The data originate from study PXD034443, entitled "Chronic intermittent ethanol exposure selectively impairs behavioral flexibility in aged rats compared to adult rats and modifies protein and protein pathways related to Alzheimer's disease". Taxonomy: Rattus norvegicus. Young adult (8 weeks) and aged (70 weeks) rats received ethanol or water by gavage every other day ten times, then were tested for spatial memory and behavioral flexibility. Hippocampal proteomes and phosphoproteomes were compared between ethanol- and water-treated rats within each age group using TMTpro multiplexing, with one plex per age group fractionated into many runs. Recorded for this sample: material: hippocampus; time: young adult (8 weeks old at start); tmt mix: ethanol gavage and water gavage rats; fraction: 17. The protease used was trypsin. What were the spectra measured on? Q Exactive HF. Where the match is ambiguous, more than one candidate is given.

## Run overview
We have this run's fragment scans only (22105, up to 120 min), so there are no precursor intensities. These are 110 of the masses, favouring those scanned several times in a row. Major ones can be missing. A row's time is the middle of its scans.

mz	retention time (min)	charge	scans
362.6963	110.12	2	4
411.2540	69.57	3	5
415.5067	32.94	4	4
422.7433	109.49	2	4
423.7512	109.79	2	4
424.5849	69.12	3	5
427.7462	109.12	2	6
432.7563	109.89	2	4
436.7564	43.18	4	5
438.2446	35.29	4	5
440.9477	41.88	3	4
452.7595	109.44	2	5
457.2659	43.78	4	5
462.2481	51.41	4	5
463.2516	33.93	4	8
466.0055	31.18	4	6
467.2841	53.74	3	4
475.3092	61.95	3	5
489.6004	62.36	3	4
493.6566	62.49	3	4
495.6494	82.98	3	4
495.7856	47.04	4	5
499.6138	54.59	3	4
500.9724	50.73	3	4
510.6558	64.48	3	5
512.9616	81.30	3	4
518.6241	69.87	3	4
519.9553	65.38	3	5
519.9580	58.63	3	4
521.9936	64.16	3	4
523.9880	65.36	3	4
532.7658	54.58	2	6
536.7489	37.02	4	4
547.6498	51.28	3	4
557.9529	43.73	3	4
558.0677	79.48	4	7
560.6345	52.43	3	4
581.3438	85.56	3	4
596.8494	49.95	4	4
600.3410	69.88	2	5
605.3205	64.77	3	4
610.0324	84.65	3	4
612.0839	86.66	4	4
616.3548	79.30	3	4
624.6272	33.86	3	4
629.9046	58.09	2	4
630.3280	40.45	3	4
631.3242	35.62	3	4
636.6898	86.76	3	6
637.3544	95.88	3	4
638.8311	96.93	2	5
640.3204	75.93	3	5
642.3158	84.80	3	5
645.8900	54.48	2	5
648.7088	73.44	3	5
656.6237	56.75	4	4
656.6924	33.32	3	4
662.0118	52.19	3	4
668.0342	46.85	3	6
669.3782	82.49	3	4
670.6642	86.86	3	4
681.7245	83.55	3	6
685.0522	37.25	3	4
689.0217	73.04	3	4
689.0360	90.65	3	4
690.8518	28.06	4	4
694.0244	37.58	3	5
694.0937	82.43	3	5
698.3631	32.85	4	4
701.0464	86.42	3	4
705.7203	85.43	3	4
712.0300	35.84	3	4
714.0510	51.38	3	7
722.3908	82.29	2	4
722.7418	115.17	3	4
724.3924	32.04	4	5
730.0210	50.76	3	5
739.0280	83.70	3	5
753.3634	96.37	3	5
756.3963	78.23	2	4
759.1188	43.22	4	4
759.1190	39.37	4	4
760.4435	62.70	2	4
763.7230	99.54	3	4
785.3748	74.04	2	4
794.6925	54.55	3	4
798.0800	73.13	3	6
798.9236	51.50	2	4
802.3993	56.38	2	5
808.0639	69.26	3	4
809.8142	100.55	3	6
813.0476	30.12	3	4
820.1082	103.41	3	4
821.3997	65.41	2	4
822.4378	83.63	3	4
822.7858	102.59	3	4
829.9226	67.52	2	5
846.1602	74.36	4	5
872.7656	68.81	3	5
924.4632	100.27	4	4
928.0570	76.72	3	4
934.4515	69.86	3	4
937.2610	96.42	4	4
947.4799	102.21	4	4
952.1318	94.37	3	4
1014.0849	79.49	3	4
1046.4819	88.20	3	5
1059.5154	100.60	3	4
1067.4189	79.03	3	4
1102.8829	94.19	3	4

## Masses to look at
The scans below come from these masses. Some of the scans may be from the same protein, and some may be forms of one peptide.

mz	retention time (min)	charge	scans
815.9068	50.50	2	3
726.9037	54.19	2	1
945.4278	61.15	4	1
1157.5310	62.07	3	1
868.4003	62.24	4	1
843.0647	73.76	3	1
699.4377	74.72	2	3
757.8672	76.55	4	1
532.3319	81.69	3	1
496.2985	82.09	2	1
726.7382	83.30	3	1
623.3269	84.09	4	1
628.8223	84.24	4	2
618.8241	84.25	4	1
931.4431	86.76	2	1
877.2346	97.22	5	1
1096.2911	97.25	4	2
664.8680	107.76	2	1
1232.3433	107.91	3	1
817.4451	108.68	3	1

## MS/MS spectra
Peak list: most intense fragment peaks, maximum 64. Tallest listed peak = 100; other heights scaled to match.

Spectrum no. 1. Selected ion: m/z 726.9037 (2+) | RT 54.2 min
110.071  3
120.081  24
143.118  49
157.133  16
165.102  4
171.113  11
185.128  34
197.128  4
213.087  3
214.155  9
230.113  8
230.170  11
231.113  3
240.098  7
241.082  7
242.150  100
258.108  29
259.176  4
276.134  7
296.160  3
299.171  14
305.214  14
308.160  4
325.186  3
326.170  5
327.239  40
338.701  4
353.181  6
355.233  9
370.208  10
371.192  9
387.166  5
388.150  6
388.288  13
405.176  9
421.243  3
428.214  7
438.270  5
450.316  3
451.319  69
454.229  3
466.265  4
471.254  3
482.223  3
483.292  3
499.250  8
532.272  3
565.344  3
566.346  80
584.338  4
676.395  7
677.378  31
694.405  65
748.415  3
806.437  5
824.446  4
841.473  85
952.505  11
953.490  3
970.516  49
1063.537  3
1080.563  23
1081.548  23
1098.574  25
Ion assignments: y1 +K(tmtpro) 451.319 | y2 +D 566.346 | y3 +Q 694.405 | y4 +F 841.473 | y5 +E 970.516 | y6 +Q 1098.574 | b2 +LA 185.128 | b3 +G 242.150 | b4 +I 355.233 | b5 +Q 483.292 | y3-H2O 676.395 | y3-NH3 677.378 | y4-NH3 824.446 | y5-H2O 952.505 | y5-NH3 953.490 | y6-H2O 1080.563 | y6-NH3 1081.548 | b5-NH3 466.265 | a2 157.133 | a3 214.155 | a4 327.239 | int(GI-CO) 143.118 | int(GI) 171.113 | int(QE-CO) 230.113 | int(QE-H2O) 240.098 | int(QE) 258.108 | int(FQ) 276.134 | int(GIQ) 299.171 | int(IQE-H2O) 353.181 | int(AGIQ) 370.208 | int(IQE) 371.192 | int(QEF-H2O) 387.166 | int(QEF) 405.176 | int(GIQE) 428.214 | imm F 120.081 | whole tag 305.214
Call: LAGIQEFQDK(tmtpro), probability 0.99
From: Synaptojanin-1 (Synj1, Q62910)

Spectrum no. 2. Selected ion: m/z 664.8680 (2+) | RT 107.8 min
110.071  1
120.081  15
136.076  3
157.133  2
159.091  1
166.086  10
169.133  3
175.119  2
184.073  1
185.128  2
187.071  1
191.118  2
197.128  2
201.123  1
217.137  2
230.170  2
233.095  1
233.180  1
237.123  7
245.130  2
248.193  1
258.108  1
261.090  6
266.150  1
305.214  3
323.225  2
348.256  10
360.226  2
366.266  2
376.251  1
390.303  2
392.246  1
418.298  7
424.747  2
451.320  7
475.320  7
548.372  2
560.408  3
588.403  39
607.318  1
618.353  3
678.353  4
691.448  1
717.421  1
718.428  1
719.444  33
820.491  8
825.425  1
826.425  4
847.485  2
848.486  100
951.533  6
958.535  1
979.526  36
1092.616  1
Ion assignments: y1 +F 166.086 | y2 +A 237.123 | b1 +(tmtpro)-L 418.298 | b2 +G 475.320 | b3 +L 588.403 | b4 +M 719.444 | b5 +E 848.486 | b6 +M 979.526 | b7 +I 1092.616 | a1 390.303 | a3 560.408 | a4 691.448 | a5 820.491 | a6 951.533 | int(IA-CO) 157.133 | int(IA) 185.128 | int(LM-CO) 217.137 | int(ME-CO) 233.095 | int(LM) 245.130 | int(ME) 261.090 | imm F 120.081 | whole tag 305.214
Call: (tmtpro)-LGLMEMIAF, probability 0.99
From: Glycerol-3-phosphate dehydrogenase [NAD(+)], cytoplasmic (Gpd1, O35077)

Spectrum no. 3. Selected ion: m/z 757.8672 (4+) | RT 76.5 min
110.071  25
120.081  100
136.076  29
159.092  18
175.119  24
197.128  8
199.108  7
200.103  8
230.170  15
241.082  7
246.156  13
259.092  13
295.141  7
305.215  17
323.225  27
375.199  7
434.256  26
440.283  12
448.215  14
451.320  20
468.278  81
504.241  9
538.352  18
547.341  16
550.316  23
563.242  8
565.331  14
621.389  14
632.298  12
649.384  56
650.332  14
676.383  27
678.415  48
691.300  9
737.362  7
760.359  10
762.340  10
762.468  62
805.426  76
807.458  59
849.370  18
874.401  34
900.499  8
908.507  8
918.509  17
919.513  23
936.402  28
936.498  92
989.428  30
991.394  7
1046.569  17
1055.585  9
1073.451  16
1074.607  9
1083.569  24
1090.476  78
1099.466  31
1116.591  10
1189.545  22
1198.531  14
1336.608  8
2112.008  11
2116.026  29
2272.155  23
Ion assignments: y1 +R 175.119 | y4 +SEG 448.215 | y5 +D 563.242 | y6 +Q 691.300 | y7 +A 762.340 | y8 +S 849.370 | y9 +S 936.402 | y10 +Y 1099.466 | y11 +V 1198.531 | b3 +(tmtpro)-STG 550.316 | b4 +V 649.384 | b5 +L 762.468 | b8 +PTN 1074.607 | a4 621.389 | imm Y 136.076 | imm W 159.092 | whole tag 305.215
Call: (tmtpro)-STGVLPTNPEESWQVYSSAQDSEGR, probability 0.99
From: Noelin (Olfm1, Q62609)

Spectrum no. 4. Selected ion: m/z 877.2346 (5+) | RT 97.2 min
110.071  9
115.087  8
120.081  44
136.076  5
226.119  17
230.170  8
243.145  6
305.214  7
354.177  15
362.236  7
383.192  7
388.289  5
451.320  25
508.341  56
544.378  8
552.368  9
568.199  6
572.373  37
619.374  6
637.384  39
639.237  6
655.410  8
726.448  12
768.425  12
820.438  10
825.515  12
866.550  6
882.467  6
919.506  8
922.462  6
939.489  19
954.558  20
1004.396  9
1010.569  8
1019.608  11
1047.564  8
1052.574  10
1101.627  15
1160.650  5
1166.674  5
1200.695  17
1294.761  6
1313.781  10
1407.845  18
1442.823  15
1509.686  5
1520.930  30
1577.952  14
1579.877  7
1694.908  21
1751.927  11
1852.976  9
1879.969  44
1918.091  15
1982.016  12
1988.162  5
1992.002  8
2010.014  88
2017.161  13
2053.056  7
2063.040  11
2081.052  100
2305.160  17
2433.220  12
Ion assignments: y1 +K(tmtpro) 451.320 | y2 +G 508.341 | y3 +E 637.384 | y4 +M 768.425 | y5 +N 882.467 | y6 +G 939.489 | y7 +I 1052.574 | b1 +(tmtpro)-G 362.236 | b3 +PL 572.373 | b5 +PG 726.448 | b6 +V 825.515 | b7 +E 954.558 | b8 +F 1101.627 | b9 +V 1200.695 | b10 +L 1313.781 | b11 +E 1442.823 | b12 +H 1579.877 | b13 +D 1694.908 | b14 +G 1751.927 | b16 +EE 2010.014 | b17 +A 2081.052 | y3-H2O 619.374 | y6-NH3 922.462 | b16-H2O 1992.002 | b17-H2O 2063.040 | a3 544.378 | a16 1982.016 | a17 2053.056 | int(PQ) 226.119 | int(PQQ) 354.177 | int(PGVE) 383.192 | imm H 110.071 | imm F 120.081 | whole tag 305.214
Call: (tmtpro)-GPLPGVEFVLEHDGEEAPQQFSEDGDFVIGNMEGK(tmtpro), probability 0.99
From: Immunoglobulin superfamily member 1 (Igsf1, Q925N6)

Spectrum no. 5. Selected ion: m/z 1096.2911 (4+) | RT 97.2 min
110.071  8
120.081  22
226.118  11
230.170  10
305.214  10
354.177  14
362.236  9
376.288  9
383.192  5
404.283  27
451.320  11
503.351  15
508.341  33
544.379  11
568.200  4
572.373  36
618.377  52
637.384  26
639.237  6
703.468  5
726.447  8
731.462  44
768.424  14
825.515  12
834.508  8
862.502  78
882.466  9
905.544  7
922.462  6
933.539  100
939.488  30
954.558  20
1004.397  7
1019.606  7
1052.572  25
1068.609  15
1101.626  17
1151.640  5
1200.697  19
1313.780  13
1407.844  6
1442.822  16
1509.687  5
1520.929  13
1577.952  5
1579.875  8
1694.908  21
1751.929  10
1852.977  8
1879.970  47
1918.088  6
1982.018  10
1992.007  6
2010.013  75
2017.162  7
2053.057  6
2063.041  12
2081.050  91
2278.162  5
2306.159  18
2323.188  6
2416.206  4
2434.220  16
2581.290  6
The same neutral mass as scan 4, in a different charge state and at about the same time. The peaks in common include scan 4's b17, y1, y2, y3, y4, y5, y6 and y7.
Ion assignments: y1 +K(tmtpro) 451.320 | y2 +G 508.341 | y3 +E 637.384 | y4 +M 768.424 | y5 +N 882.466 | y6 +G 939.488 | y7 +I 1052.572 | y8 +V 1151.640 | b1 +(tmtpro)-G 362.236 | b3 +PL 572.373 | b5 +PG 726.447 | b6 +V 825.515 | b7 +E 954.558 | b8 +F 1101.626 | b9 +V 1200.697 | b10 +L 1313.780 | b11 +E 1442.822 | b12 +H 1579.875 | b13 +D 1694.908 | b14 +G 1751.929 | b16 +EE 2010.013 | b17 +A 2081.050 | b19 +PQ 2306.159 | b20 +Q 2434.220 | b21 +F 2581.290 | y6-NH3 922.462 | b16-H2O 1992.007 | b17-H2O 2063.041 | b20-H2O 2416.206 | a3 544.379 | a16 1982.018 | a17 2053.057 | a19 2278.162 | int(PQ) 226.118 | int(PQQ) 354.177 | int(PGVE) 383.192 | imm H 110.071 | imm F 120.081 | whole tag 305.214
Call: (tmtpro)-GPLPGVEFVLEHDGEEAPQQFSEDGDFVIGNMEGK(tmtpro), probability 0.99
From: Immunoglobulin superfamily member 1 (Igsf1, Q925N6)

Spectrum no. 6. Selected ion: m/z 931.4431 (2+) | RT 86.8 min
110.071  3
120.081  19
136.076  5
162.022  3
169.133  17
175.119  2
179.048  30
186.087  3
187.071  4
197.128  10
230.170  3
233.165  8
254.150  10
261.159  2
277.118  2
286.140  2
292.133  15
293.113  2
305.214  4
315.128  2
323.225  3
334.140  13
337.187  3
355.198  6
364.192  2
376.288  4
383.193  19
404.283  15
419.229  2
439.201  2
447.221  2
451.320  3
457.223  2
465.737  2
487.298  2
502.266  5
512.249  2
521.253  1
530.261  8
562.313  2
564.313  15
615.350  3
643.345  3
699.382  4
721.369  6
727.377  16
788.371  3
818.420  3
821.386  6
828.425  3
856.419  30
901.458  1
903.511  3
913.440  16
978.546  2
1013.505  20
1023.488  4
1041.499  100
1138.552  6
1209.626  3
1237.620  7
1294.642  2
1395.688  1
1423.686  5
Ion assignments: y1 +C(cam) 179.048 | y2 +I 292.133 | y3 +F 439.201 | y7 821.386 | b1 +(tmtpro)-V 404.283 | b2 +C(cam) 564.313 | b3 +Y 727.377 | b4 +E 856.419 | b5 +G 913.440 | b6 +Q 1041.499 | b7 +P 1138.552 | b8 +V 1237.620 | b9 +G 1294.642 | b10 +E 1423.686 | b6-H2O 1023.488 | a1 376.288 | a3 699.382 | a4 828.425 | a6 1013.505 | a8 1209.626 | a10 1395.688 | int(PV-CO) 169.133 | int(GQ) 186.087 | int(EG) 187.071 | int(PV) 197.128 | int(FI-CO) 233.165 | int(PVG) 254.150 | int(FI) 261.159 | int(EF) 277.118 | int(VGE) 286.140 | int(YE) 293.113 | int(EGQ) 315.128 | int(GEF) 334.140 | int(PVGE) 383.193 | int(GEFI) 447.221 | int(PVGEF) 530.261 | int(PVGEFI) 643.345 | imm F 120.081 | imm Y 136.076 | whole tag 305.214
Call: (tmtpro)-VC(cam)YEGQPVGEFIC(cam), probability 0.99
From: Glycerol-3-phosphate dehydrogenase [NAD(+)], cytoplasmic (Gpd1, O35077)

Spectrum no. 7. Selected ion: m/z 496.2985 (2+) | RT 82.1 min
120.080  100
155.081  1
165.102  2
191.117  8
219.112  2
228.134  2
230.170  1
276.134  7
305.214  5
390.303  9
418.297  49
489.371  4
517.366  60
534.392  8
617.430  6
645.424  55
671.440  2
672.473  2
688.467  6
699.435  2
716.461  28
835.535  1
Ion assignments: no assignments
Call: unknown

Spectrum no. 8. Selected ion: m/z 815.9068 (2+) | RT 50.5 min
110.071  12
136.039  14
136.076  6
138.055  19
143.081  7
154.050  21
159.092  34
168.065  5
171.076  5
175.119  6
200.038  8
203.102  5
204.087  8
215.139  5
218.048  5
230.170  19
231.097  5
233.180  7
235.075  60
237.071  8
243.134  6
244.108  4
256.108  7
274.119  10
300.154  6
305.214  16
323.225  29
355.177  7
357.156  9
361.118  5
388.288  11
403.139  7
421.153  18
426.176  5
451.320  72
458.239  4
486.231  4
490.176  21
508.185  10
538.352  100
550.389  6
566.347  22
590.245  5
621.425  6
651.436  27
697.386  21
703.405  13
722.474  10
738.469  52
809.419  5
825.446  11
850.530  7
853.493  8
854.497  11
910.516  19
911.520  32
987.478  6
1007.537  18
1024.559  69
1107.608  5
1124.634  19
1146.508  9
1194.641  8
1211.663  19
Ion assignments: y1 +K(tmtpro) 451.320 | y2 +S 538.352 | y3 +I 651.436 | y4 +S 738.469 | y5 +D 853.493 | y6 +G 910.516 | y7 +N 1024.559 | b2 +SM(ox) 235.075 | b3 +W 421.153 | b4 +S 508.185 | y7-NH3 1007.537 | b2-CH4SO 171.076 | b3-CH4SO 357.156 | b3-H2O 403.139 | b4-H2O 490.176 | int(WS-H2O) 256.108 | int(WS) 274.119 | imm W 159.092 | whole tag 305.214
Call: SM(ox)WSVNGDSISK(tmtpro), probability 0.99
From: Synaptojanin-1 (Synj1, Q62910)

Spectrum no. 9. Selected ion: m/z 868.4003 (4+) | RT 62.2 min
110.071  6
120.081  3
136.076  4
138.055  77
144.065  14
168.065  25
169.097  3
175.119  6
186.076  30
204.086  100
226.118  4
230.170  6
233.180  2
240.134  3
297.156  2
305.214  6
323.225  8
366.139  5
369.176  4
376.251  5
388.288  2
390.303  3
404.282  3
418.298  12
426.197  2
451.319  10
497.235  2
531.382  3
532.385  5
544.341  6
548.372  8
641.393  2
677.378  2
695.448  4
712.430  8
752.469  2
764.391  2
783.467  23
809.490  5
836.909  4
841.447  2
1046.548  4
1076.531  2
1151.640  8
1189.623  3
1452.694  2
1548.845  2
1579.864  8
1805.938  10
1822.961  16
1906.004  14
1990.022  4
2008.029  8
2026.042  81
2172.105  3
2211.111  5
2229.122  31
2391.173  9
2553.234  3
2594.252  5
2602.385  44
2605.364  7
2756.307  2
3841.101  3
Ion assignments: y1 +R 175.119 | y9 1046.548 | b1 +(tmtpro)-V 404.282 | HexNAc fragment oxonium 138.055 | HexNAc fragment oxonium 144.065 | HexNAc-2H2O oxonium 168.065 | HexNAc-H2O oxonium 186.076 | HexNAc oxonium 204.086 | HexHexNAc oxonium 366.139 | Y0 1822.961 | Y1 2026.042 | Y1+Fuc 2172.105 | Y2 2229.122 | Y3 2391.173 | Y4 2553.234 | whole tag 305.214
Call: (tmtpro)-VQN(HexNAc5Hex3Fuc1)MSQSIEVLDR, probability 0.90
From: Noelin (Olfm1, Q62609)

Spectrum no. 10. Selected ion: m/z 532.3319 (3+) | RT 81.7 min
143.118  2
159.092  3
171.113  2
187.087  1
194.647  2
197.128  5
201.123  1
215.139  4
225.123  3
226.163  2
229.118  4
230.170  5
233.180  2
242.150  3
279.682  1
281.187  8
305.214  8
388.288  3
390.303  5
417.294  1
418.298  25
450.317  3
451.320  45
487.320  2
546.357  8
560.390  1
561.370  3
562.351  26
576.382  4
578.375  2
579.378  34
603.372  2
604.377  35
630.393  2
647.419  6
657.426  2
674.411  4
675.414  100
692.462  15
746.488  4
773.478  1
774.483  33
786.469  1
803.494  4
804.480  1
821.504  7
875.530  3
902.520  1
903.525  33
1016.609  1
Ion assignments: y1 +K(tmtpro) 451.320 | y1^2+ 226.163 | y2 +Q 579.378 | y3 +L 692.462 | y4 +E 821.504 | b1 +(tmtpro)-L 418.298 | b2 +W 604.377 | b3 +A 675.414 | b4 +V 774.483 | b5 +E 903.525 | b6 +L 1016.609 | y2-H2O 561.370 | y2-NH3 562.351 | y4-H2O 803.494 | y4-NH3 804.480 | a1 390.303 | a2 576.382 | a3 647.419 | a4 746.488 | a5 875.530 | int(AV-CO) 143.118 | int(AV) 171.113 | int(VE-CO) 201.123 | int(VE) 229.118 | int(LQ) 242.150 | imm W 159.092 | whole tag 305.214
Call: (tmtpro)-LWAVELQK(tmtpro), probability 0.99
From: Synaptojanin-1 (Synj1, Q62910)

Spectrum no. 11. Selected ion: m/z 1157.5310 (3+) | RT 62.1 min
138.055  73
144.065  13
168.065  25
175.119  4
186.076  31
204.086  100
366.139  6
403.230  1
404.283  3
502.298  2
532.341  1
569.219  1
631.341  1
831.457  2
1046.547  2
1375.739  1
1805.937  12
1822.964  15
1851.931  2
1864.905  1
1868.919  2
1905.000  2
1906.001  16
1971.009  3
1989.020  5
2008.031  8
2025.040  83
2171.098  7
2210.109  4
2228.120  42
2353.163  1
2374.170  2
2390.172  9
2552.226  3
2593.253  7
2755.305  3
Ion assignments: no assignments
Call: unassigned

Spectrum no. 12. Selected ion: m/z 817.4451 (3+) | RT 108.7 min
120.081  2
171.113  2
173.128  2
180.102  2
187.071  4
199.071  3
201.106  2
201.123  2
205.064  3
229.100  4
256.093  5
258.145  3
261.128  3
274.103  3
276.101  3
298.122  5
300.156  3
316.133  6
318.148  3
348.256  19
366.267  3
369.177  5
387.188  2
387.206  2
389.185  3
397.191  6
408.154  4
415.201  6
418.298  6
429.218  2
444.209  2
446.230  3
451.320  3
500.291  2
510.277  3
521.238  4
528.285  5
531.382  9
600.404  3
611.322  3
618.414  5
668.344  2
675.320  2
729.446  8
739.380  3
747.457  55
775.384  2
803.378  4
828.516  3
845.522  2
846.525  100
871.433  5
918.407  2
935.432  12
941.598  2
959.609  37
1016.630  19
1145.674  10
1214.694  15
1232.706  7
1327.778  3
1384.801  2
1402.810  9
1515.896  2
Ion assignments: y4 408.154 | y5 +L 521.238 | y9 935.432 | b1 +(tmtpro)-L 418.298 | b2 +I 531.382 | b3 +S 618.414 | b4 +E 747.457 | b5 +V 846.525 | b6 +I 959.609 | b7 +G 1016.630 | b8 +E 1145.674 | b9 +S 1232.706 | b11 +LG 1402.810 | b12 +I 1515.896 | y2-NH3 187.071 | y9-CH4SO 871.433 | y9-NH3 918.407 | b3-H2O 600.404 | b4-H2O 729.446 | b5-H2O 828.516 | b6-H2O 941.598 | b9-H2O 1214.694 | b10-H2O 1327.778 | b11-H2O 1384.801 | int(IG) 171.113 | int(IS-CO) 173.128 | int(PM-CO) 201.106 | int(IS) 201.123 | int(M(ox)G) 205.064 | int(PM) 229.100 | int(GES-H2O) 256.093 | int(SLG) 258.145 | int(LM(ox)) 261.128 | int(GES) 274.103 | int(M(ox)GA) 276.101 | int(PMS-H2O) 298.122 | int(IGE) 300.156 | int(PMS) 316.133 | int(MSV) 318.148 | int(IGES) 387.188 | int(LM(ox)GA) 389.185 | int(PMSV) 415.201 | int(IPMS) 429.218 | int(PMSVL) 528.285 | int(PMSVLM(ox)) 675.320
Call: (tmtpro)-LISEVIGESLGIPMSVLM(ox)GAN, probability 0.99
From: Glycerol-3-phosphate dehydrogenase [NAD(+)], cytoplasmic (Gpd1, O35077)

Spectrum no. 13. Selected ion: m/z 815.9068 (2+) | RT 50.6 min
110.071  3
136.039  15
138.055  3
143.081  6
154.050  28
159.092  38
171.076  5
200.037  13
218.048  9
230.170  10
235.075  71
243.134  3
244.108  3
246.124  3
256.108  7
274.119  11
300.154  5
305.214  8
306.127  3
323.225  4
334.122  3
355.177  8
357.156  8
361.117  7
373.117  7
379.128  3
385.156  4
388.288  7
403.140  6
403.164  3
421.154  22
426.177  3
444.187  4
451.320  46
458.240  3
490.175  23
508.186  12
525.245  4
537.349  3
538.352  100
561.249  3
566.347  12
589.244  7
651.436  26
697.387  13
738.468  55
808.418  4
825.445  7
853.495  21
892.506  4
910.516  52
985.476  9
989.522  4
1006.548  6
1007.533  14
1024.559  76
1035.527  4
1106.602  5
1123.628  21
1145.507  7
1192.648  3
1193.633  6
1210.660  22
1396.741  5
The same precursor as scan 8 and at about the same time. The peaks in common include that scan's b4, y1, y2, y3, y4, y5, y6 and y7.
Ion assignments: y1 +K(tmtpro) 451.320 | y2 +S 538.352 | y3 +I 651.436 | y4 +S 738.468 | y5 +D 853.495 | y6 +G 910.516 | y7 +N 1024.559 | y8 +V 1123.628 | y9 +S 1210.660 | y10 +W 1396.741 | b2 +SM(ox) 235.075 | b3 +W 421.154 | b4 +S 508.186 | y6-H2O 892.506 | y7-H2O 1006.548 | y7-NH3 1007.533 | y8-NH3 1106.602 | y9-H2O 1192.648 | y9-NH3 1193.633 | b2-CH4SO 171.076 | b3-CH4SO 357.156 | b3-H2O 403.140 | b4-CH4SO 444.187 | b4-H2O 490.175 | b5-H2O 589.244 | int(WS-CO) 246.124 | int(WS-H2O) 256.108 | int(WS) 274.119 | int(M(ox)W-CO) 306.127 | int(M(ox)W) 334.122 | imm W 159.092 | whole tag 305.214
Call: SM(ox)WSVNGDSISK(tmtpro), probability 0.99
From: Synaptojanin-1 (Synj1, Q62910)

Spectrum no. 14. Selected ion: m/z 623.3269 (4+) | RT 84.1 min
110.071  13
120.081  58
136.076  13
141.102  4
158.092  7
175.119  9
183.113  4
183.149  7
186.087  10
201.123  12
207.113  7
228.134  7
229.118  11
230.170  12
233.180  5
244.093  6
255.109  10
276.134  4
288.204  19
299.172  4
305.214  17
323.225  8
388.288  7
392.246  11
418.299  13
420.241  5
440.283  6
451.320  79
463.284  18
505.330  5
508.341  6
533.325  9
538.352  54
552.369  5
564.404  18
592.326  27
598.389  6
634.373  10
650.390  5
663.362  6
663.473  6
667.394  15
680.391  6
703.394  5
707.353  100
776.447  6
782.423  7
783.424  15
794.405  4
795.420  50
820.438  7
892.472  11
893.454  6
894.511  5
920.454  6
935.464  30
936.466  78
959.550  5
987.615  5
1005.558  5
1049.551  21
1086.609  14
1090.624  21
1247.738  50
Ion assignments: y1 +K(tmtpro) 451.320 | y2 +S 538.352 | y3 +E 667.394 | y4 +D 782.423 | y13^2+ 892.472 | b1 +(tmtpro)-S 392.246 | b2 +A 463.284 | b3 +E 592.326 | b4 +D 707.353 | b5 +L 820.438 | b6 +D 935.464 | y5-NH3 893.454 | int(NA-CO) 158.092 | int(NA) 186.087 | int(DL-CO) 201.123 | int(LN) 228.134 | int(DL) 229.118 | int(QD) 244.093 | int(FQ) 276.134 | int(LNA) 299.172 | imm F 120.081 | whole tag 305.214
Call: (tmtpro)-SAEDLDLLNASFQDESK(tmtpro), probability 0.99
From: Synaptojanin-1 (Synj1, Q62910)

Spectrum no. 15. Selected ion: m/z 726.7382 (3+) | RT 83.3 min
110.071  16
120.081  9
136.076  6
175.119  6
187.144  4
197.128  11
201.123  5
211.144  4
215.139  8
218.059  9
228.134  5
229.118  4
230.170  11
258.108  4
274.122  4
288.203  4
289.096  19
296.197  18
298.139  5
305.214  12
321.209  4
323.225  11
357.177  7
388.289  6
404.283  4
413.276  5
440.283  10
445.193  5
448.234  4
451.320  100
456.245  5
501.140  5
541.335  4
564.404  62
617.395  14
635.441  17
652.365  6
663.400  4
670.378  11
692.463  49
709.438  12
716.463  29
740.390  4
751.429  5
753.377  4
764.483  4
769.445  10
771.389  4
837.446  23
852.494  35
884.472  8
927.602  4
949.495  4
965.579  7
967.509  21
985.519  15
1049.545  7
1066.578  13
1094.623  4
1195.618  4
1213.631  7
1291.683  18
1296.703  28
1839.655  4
Ion assignments: y1 +K(tmtpro) 451.320 | y2 +L 564.404 | y3 +A 635.441 | y4 +G 692.463 | y5 +C(cam) 852.494 | y6 +I 965.579 | y7 +E 1094.623 | b2 +IT 215.139 | b4 +VV 413.276 | b5 +Q 541.335 | b6 +E 670.378 | b7 +V 769.445 | b8 +D 884.472 | b9 +T 985.519 | b11 +VE 1213.631 | b2-H2O 197.128 | b3-H2O 296.197 | b6-H2O 652.365 | b7-H2O 751.429 | b9-H2O 967.509 | b10-H2O 1066.578 | b11-H2O 1195.618 | a2 187.144 | int(TV) 201.123 | int(C(cam)G) 218.059 | int(VQ) 228.134 | int(EV) 229.118 | int(QE) 258.108 | int(IC(cam)) 274.122 | int(C(cam)GA) 289.096 | int(VQE) 357.177 | int(EVDT) 445.193 | int(VVQE) 456.245 | whole tag 305.214
Call: ITVVQEVDTVEIC(cam)GALK(tmtpro), probability 0.99
From: Glycerol-3-phosphate dehydrogenase [NAD(+)], cytoplasmic (Gpd1, O35077)

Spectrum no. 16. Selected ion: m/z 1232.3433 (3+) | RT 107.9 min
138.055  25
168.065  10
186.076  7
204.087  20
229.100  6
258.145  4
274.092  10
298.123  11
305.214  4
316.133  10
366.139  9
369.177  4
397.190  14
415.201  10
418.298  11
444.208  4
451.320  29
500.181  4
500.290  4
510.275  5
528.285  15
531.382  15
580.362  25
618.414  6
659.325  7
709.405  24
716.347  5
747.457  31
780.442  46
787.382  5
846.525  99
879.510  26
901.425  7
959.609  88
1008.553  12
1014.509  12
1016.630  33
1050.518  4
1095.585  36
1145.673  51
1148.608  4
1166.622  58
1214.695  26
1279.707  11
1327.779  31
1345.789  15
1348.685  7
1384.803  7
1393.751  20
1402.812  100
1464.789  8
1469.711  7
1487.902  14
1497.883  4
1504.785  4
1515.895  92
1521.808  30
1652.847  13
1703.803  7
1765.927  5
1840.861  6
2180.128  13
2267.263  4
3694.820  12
Against scan 12, the neutral mass is about 1244.69 Da heavier. The peaks in common include scan 12's b3, b4, b5, b6, b7, b8, b11 and b12. Moved by the same mass: that scan's y4 to 1652.847 (y13 here), y5 to 1765.927 (y14 here), y9 to 2180.128 (y18 here).
Ion assignments: y1 +K(tmtpro) 451.320 | y2 +E 580.362 | y3 +E 709.405 | y4 +A 780.442 | y5 +V 879.510 | y6 +E 1008.553 | y7 +S 1095.585 | y8 +A 1166.622 | y9 +I 1279.707 | y10 +N 1393.751 | y11 +A 1464.789 | y12 +G 1521.808 | y13 +M 1652.847 | y14 +L 1765.927 | y18 2180.128 | b1 +(tmtpro)-L 418.298 | b2 +I 531.382 | b3 +S 618.414 | b4 +E 747.457 | b5 +V 846.525 | b6 +I 959.609 | b7 +G 1016.630 | b8 +E 1145.673 | b10 +SL 1345.789 | b11 +G 1402.812 | b12 +I 1515.895 | y8-H2O 1148.608 | y12-NH3 1504.785 | b9-H2O 1214.695 | b10-H2O 1327.779 | b11-H2O 1384.803 | b12-H2O 1497.883 | a12 1487.902 | int(PM) 229.100 | int(SLG) 258.145 | int(PMS-H2O) 298.123 | int(PMS) 316.133 | int(PMSV) 415.201 | int(PMSVL) 528.285 | int(PMSVLM) 659.325 | whole tag 305.214
Call: (tmtpro)-LISEVIGESLGIPMSVLMGANIASEVAEEK(tmtpro), probability 0.99
From: Glycerol-3-phosphate dehydrogenase [NAD(+)], cytoplasmic (Gpd1, O35077)

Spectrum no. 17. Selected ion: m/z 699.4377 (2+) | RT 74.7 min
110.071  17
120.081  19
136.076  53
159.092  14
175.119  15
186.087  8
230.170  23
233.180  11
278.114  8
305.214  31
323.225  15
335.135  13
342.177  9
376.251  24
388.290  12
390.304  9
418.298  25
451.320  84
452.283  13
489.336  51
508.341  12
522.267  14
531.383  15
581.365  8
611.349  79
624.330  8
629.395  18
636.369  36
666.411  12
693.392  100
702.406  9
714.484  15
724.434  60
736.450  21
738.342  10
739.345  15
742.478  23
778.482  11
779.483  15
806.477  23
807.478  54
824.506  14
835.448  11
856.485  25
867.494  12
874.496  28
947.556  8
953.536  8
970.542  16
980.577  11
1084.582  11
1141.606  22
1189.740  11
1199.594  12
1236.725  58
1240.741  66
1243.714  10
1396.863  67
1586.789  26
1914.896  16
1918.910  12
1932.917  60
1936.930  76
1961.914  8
Ion assignments: y1 +K(tmtpro) 451.320 | y4 +GLD 736.450 | y5 +M 867.494 | y6 +I 980.577 | b1 +(tmtpro)-I 418.298 | b2 +I 531.383 | b6 947.556 | a1 390.304 | whole tag 305.214
Call: (tmtpro)-IIMGLDK(tmtpro), probability 0.90
From: Nuclear cap-binding protein subunit 2 (Ncbp2, B1WC40)

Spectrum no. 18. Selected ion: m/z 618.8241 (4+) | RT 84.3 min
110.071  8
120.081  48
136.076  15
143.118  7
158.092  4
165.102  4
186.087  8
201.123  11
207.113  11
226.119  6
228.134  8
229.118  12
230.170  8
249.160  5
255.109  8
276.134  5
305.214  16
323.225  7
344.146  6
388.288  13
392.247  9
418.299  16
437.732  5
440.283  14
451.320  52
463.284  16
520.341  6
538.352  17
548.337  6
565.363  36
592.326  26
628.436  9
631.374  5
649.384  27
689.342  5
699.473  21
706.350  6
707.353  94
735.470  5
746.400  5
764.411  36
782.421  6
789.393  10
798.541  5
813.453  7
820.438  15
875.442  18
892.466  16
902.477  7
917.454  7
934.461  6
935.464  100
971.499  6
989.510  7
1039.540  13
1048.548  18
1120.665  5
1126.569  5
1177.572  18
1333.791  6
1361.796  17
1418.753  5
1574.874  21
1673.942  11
Compared with scan 14, this peptide measures about 18.01 Da lighter. Recurring here: that scan's b1, b2, b3, b4, b5, b6, y1 and y2. Shifted by that mass: that scan's y3 to 649.384, y4 to 764.411.
Ion assignments: y1 +K(tmtpro) 451.320 | y2 +S 538.352 | y3 +E(-h2o) 649.384 | y4 +D 764.411 | y5 +Q 892.466 | y6 +F 1039.540 | y7 +S 1126.569 | b1 +(tmtpro)-S 392.247 | b2 +A 463.284 | b3 +E 592.326 | b4 +D 707.353 | b5 +L 820.438 | b6 +D 935.464 | b7 +L 1048.548 | y2-H2O 520.341 | y3-H2O 631.374 | y4-H2O 746.400 | y5-NH3 875.442 | y5-H2O^2+ 437.732 | b4-H2O 689.342 | b6-H2O 917.454 | int(NA-CO) 158.092 | int(NA) 186.087 | int(DL-CO) 201.123 | int(LN) 228.134 | int(DL) 229.118 | int(FQ) 276.134 | int(DLD) 344.146 | imm F 120.081 | whole tag 305.214
Call: (tmtpro)-SAEDLDLLNASFQDE(-h2o)SK(tmtpro), probability 0.80; (tmtpro)-SAEDLDLLNASFQDES(-h2o)K(tmtpro), probability 0.10
The doubt is over which residue is modified.
From: Synaptojanin-1 (Synj1, Q62910)

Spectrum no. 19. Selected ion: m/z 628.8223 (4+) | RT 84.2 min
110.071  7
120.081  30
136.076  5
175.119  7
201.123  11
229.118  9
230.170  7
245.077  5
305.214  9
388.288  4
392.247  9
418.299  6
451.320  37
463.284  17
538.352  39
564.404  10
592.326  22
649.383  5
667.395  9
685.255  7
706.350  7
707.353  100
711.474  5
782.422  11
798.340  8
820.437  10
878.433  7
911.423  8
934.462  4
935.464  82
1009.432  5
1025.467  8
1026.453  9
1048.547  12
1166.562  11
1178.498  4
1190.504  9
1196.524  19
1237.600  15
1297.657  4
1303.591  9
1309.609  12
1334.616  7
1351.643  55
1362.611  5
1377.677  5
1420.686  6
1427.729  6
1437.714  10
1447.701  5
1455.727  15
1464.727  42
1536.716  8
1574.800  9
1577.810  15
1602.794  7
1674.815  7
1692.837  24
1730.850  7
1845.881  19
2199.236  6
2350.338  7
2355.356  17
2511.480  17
Ion assignments: no assignments
Call: no confident match

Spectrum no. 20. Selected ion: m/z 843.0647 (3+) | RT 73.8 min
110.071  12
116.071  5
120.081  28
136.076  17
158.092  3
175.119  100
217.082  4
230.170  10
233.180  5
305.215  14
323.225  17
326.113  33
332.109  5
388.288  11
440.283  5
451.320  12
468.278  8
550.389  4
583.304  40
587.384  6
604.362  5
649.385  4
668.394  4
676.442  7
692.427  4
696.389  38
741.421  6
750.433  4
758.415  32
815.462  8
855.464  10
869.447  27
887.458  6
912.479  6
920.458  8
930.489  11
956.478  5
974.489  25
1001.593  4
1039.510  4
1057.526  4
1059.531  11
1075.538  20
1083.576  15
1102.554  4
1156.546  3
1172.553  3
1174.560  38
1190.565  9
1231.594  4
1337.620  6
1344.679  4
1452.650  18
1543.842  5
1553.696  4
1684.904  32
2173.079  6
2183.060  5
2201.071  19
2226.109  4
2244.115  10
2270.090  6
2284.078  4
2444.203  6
Ion assignments: y1 +R 175.119 | y2 +C(triox) 326.113 | y3 +K(tmtpro) 758.415 | y4 +E 887.458 | y5 +S 974.489 | y6 +T 1075.538 | y7 +D 1190.565 | b1 +(tmtpro)-Y 468.278 | b2 +D 583.304 | b3 +L 696.389 | b5 +FS 930.489 | b6 +E 1059.531 | b7 +D 1174.560 | b8 +Y 1337.620 | b9 +D 1452.650 | b10 +T 1553.696 | y1-NH3 158.092 | y4-H2O 869.447 | y5-H2O 956.478 | y6-H2O 1057.526 | y7-H2O 1172.553 | b5-H2O 912.479 | b7-H2O 1156.546 | a1 440.283 | a3 668.394 | int(SE) 217.082 | int(SED) 332.109 | int(SEK(tmtpro)) 649.385 | int(TSEK(tmtpro)) 750.433 | imm F 120.081 | imm Y 136.076 | whole tag 305.215
Call: (tmtpro)-YDLFSEDYDTSEK(tmtpro)C(triox)R, probability 0.90
From: Synaptojanin-1 (Synj1, Q62910)

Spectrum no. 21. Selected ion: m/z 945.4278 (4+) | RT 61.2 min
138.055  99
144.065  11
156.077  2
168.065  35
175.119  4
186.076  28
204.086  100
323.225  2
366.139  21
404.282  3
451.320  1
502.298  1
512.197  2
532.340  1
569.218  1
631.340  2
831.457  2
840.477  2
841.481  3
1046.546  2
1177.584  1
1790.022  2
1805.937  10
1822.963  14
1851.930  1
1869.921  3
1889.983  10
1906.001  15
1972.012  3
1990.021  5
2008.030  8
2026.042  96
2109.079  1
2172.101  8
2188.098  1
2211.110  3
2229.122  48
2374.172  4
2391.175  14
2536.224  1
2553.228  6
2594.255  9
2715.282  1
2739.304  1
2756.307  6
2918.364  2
Ion assignments: y1 +R 175.119 | y4 +VLD 502.298 | y5 +E 631.340 | y7 +SI 831.457 | y9 +SQ 1046.546 | y10 +M 1177.584 | b1 +(tmtpro)-V 404.282 | b2 +Q 532.340 | HexNAc fragment oxonium 138.055 | HexNAc fragment oxonium 144.065 | HexNAc-2H2O oxonium 168.065 | HexNAc-H2O oxonium 186.076 | HexNAc oxonium 204.086 | HexHexNAc oxonium 366.139 | HexHexNAcFuc oxonium 512.197 | Y0 1822.963 | Y1 2026.042 | Y1+Fuc 2172.101 | Y2 2229.122 | Y3 2391.175 | Y4 2553.228 | Y5 2715.282
Call: (tmtpro)-VQNMSQSIEVLDR, glycosylated (about 1956 Da of glycan, composition uncertain), probability 0.90
From: Noelin (Olfm1, Q62609)

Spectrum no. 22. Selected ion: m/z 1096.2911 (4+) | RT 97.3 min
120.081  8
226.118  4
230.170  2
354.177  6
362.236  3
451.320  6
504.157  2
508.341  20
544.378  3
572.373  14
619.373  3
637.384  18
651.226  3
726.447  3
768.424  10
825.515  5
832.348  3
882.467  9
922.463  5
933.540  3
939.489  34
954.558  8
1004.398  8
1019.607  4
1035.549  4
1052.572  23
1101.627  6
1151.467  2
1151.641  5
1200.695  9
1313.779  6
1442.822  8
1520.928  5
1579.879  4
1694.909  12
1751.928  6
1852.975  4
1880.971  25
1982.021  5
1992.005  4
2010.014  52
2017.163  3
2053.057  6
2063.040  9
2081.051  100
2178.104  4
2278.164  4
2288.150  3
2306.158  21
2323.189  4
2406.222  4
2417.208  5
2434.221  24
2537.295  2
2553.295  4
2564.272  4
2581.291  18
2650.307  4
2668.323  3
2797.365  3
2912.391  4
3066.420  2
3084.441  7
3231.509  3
The same precursor as scan 5 and at about the same time. Recurring here: scan 5's y1, y2, y3, y4, y5, y6, y7 and y8.
Ion assignments: y1 +K(tmtpro) 451.320 | y2 +G 508.341 | y3 +E 637.384 | y4 +M 768.424 | y5 +N 882.467 | y6 +G 939.489 | y7 +I 1052.572 | y8 +V 1151.641 | b1 +(tmtpro)-G 362.236 | b3 +PL 572.373 | b5 +PG 726.447 | b6 +V 825.515 | b7 +E 954.558 | b8 +F 1101.627 | b9 +V 1200.695 | b10 +L 1313.779 | b11 +E 1442.822 | b12 +H 1579.879 | b13 +D 1694.909 | b14 +G 1751.928 | b15 +E 1880.971 | b16 +E 2010.014 | b17 +A 2081.051 | b18 +P 2178.104 | b19 +Q 2306.158 | b20 +Q 2434.221 | b21 +F 2581.291 | b22 +S 2668.323 | b23 +E 2797.365 | b24 +D 2912.391 | b26 +GD 3084.441 | b27 +F 3231.509 | y3-H2O 619.373 | y6-NH3 922.463 | y7-NH3 1035.549 | b16-H2O 1992.005 | b17-H2O 2063.040 | b19-H2O 2288.150 | b20-NH3 2417.208 | b21-NH3 2564.272 | b22-H2O 2650.307 | b26-H2O 3066.420 | a3 544.378 | a15 1852.975 | a16 1982.021 | a17 2053.057 | a19 2278.164 | a20 2406.222 | a21 2553.295 | int(PQ) 226.118 | int(PQQ) 354.177 | imm F 120.081
Call: (tmtpro)-GPLPGVEFVLEHDGEEAPQQFSEDGDFVIGNMEGK(tmtpro), probability 0.99
From: Immunoglobulin superfamily member 1 (Igsf1, Q925N6)

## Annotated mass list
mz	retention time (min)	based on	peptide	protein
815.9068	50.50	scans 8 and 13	SM(ox)WSVNGDSISK(tmtpro)	Synj1
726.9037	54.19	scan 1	LAGIQEFQDK(tmtpro)	Synj1
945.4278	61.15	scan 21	(tmtpro)-VQNMSQSIEVLDR plus an N-glycan near 1956 Da; its composition is open	Olfm1
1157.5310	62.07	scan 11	unlabelled	-
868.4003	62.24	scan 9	(tmtpro)-VQN(HexNAc5Hex3Fuc1)MSQSIEVLDR	Olfm1
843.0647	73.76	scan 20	(tmtpro)-YDLFSEDYDTSEK(tmtpro)C(triox)R	Synj1
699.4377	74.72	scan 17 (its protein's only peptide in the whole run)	(tmtpro)-IIMGLDK(tmtpro)	Ncbp2 (rests on one peptide)
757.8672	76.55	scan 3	(tmtpro)-STGVLPTNPEESWQVYSSAQDSEGR	Olfm1
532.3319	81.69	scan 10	(tmtpro)-LWAVELQK(tmtpro)	Synj1
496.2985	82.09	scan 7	unlabelled	-
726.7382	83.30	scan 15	ITVVQEVDTVEIC(cam)GALK(tmtpro)	Gpd1
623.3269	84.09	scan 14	(tmtpro)-SAEDLDLLNASFQDESK(tmtpro)	Synj1
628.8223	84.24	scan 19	unlabelled	-
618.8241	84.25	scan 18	(tmtpro)-SAEDLDLLNASFQDE(-h2o)SK(tmtpro) (site uncertain)	Synj1
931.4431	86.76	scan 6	(tmtpro)-VC(cam)YEGQPVGEFIC(cam)	Gpd1
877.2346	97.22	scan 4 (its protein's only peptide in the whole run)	(tmtpro)-GPLPGVEFVLEHDGEEAPQQFSEDGDFVIGNMEGK(tmtpro)	Igsf1 (rests on one peptide)
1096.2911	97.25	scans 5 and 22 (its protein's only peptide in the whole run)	(tmtpro)-GPLPGVEFVLEHDGEEAPQQFSEDGDFVIGNMEGK(tmtpro)	Igsf1 (rests on one peptide)
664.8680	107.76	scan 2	(tmtpro)-LGLMEMIAF	Gpd1
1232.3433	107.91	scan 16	(tmtpro)-LISEVIGESLGIPMSVLMGANIASEVAEEK(tmtpro)	Gpd1
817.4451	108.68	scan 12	(tmtpro)-LISEVIGESLGIPMSVLM(ox)GAN	Gpd1

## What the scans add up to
- Scans 1, 8, 10, 13, 14, 18 and 20: 5 peptides of Synaptojanin-1 (Synj1, Q62910). These scans cover residues 427-438, 568-577, 610-617, 786-800 and 820-836 of its 1574 residues.
- Scans 2, 6, 12, 15 and 16: 5 peptides of Glycerol-3-phosphate dehydrogenase [NAD(+)], cytoplasmic (Gpd1, O35077). These scans cover residues 131-160, 188-204, 230-238 and 328-340 of its 349 residues.
- Scans 3, 9 and 21: 2 peptides of Noelin (Olfm1, Q62609). These scans cover residues 48-72 and 101-113 of its 485 residues.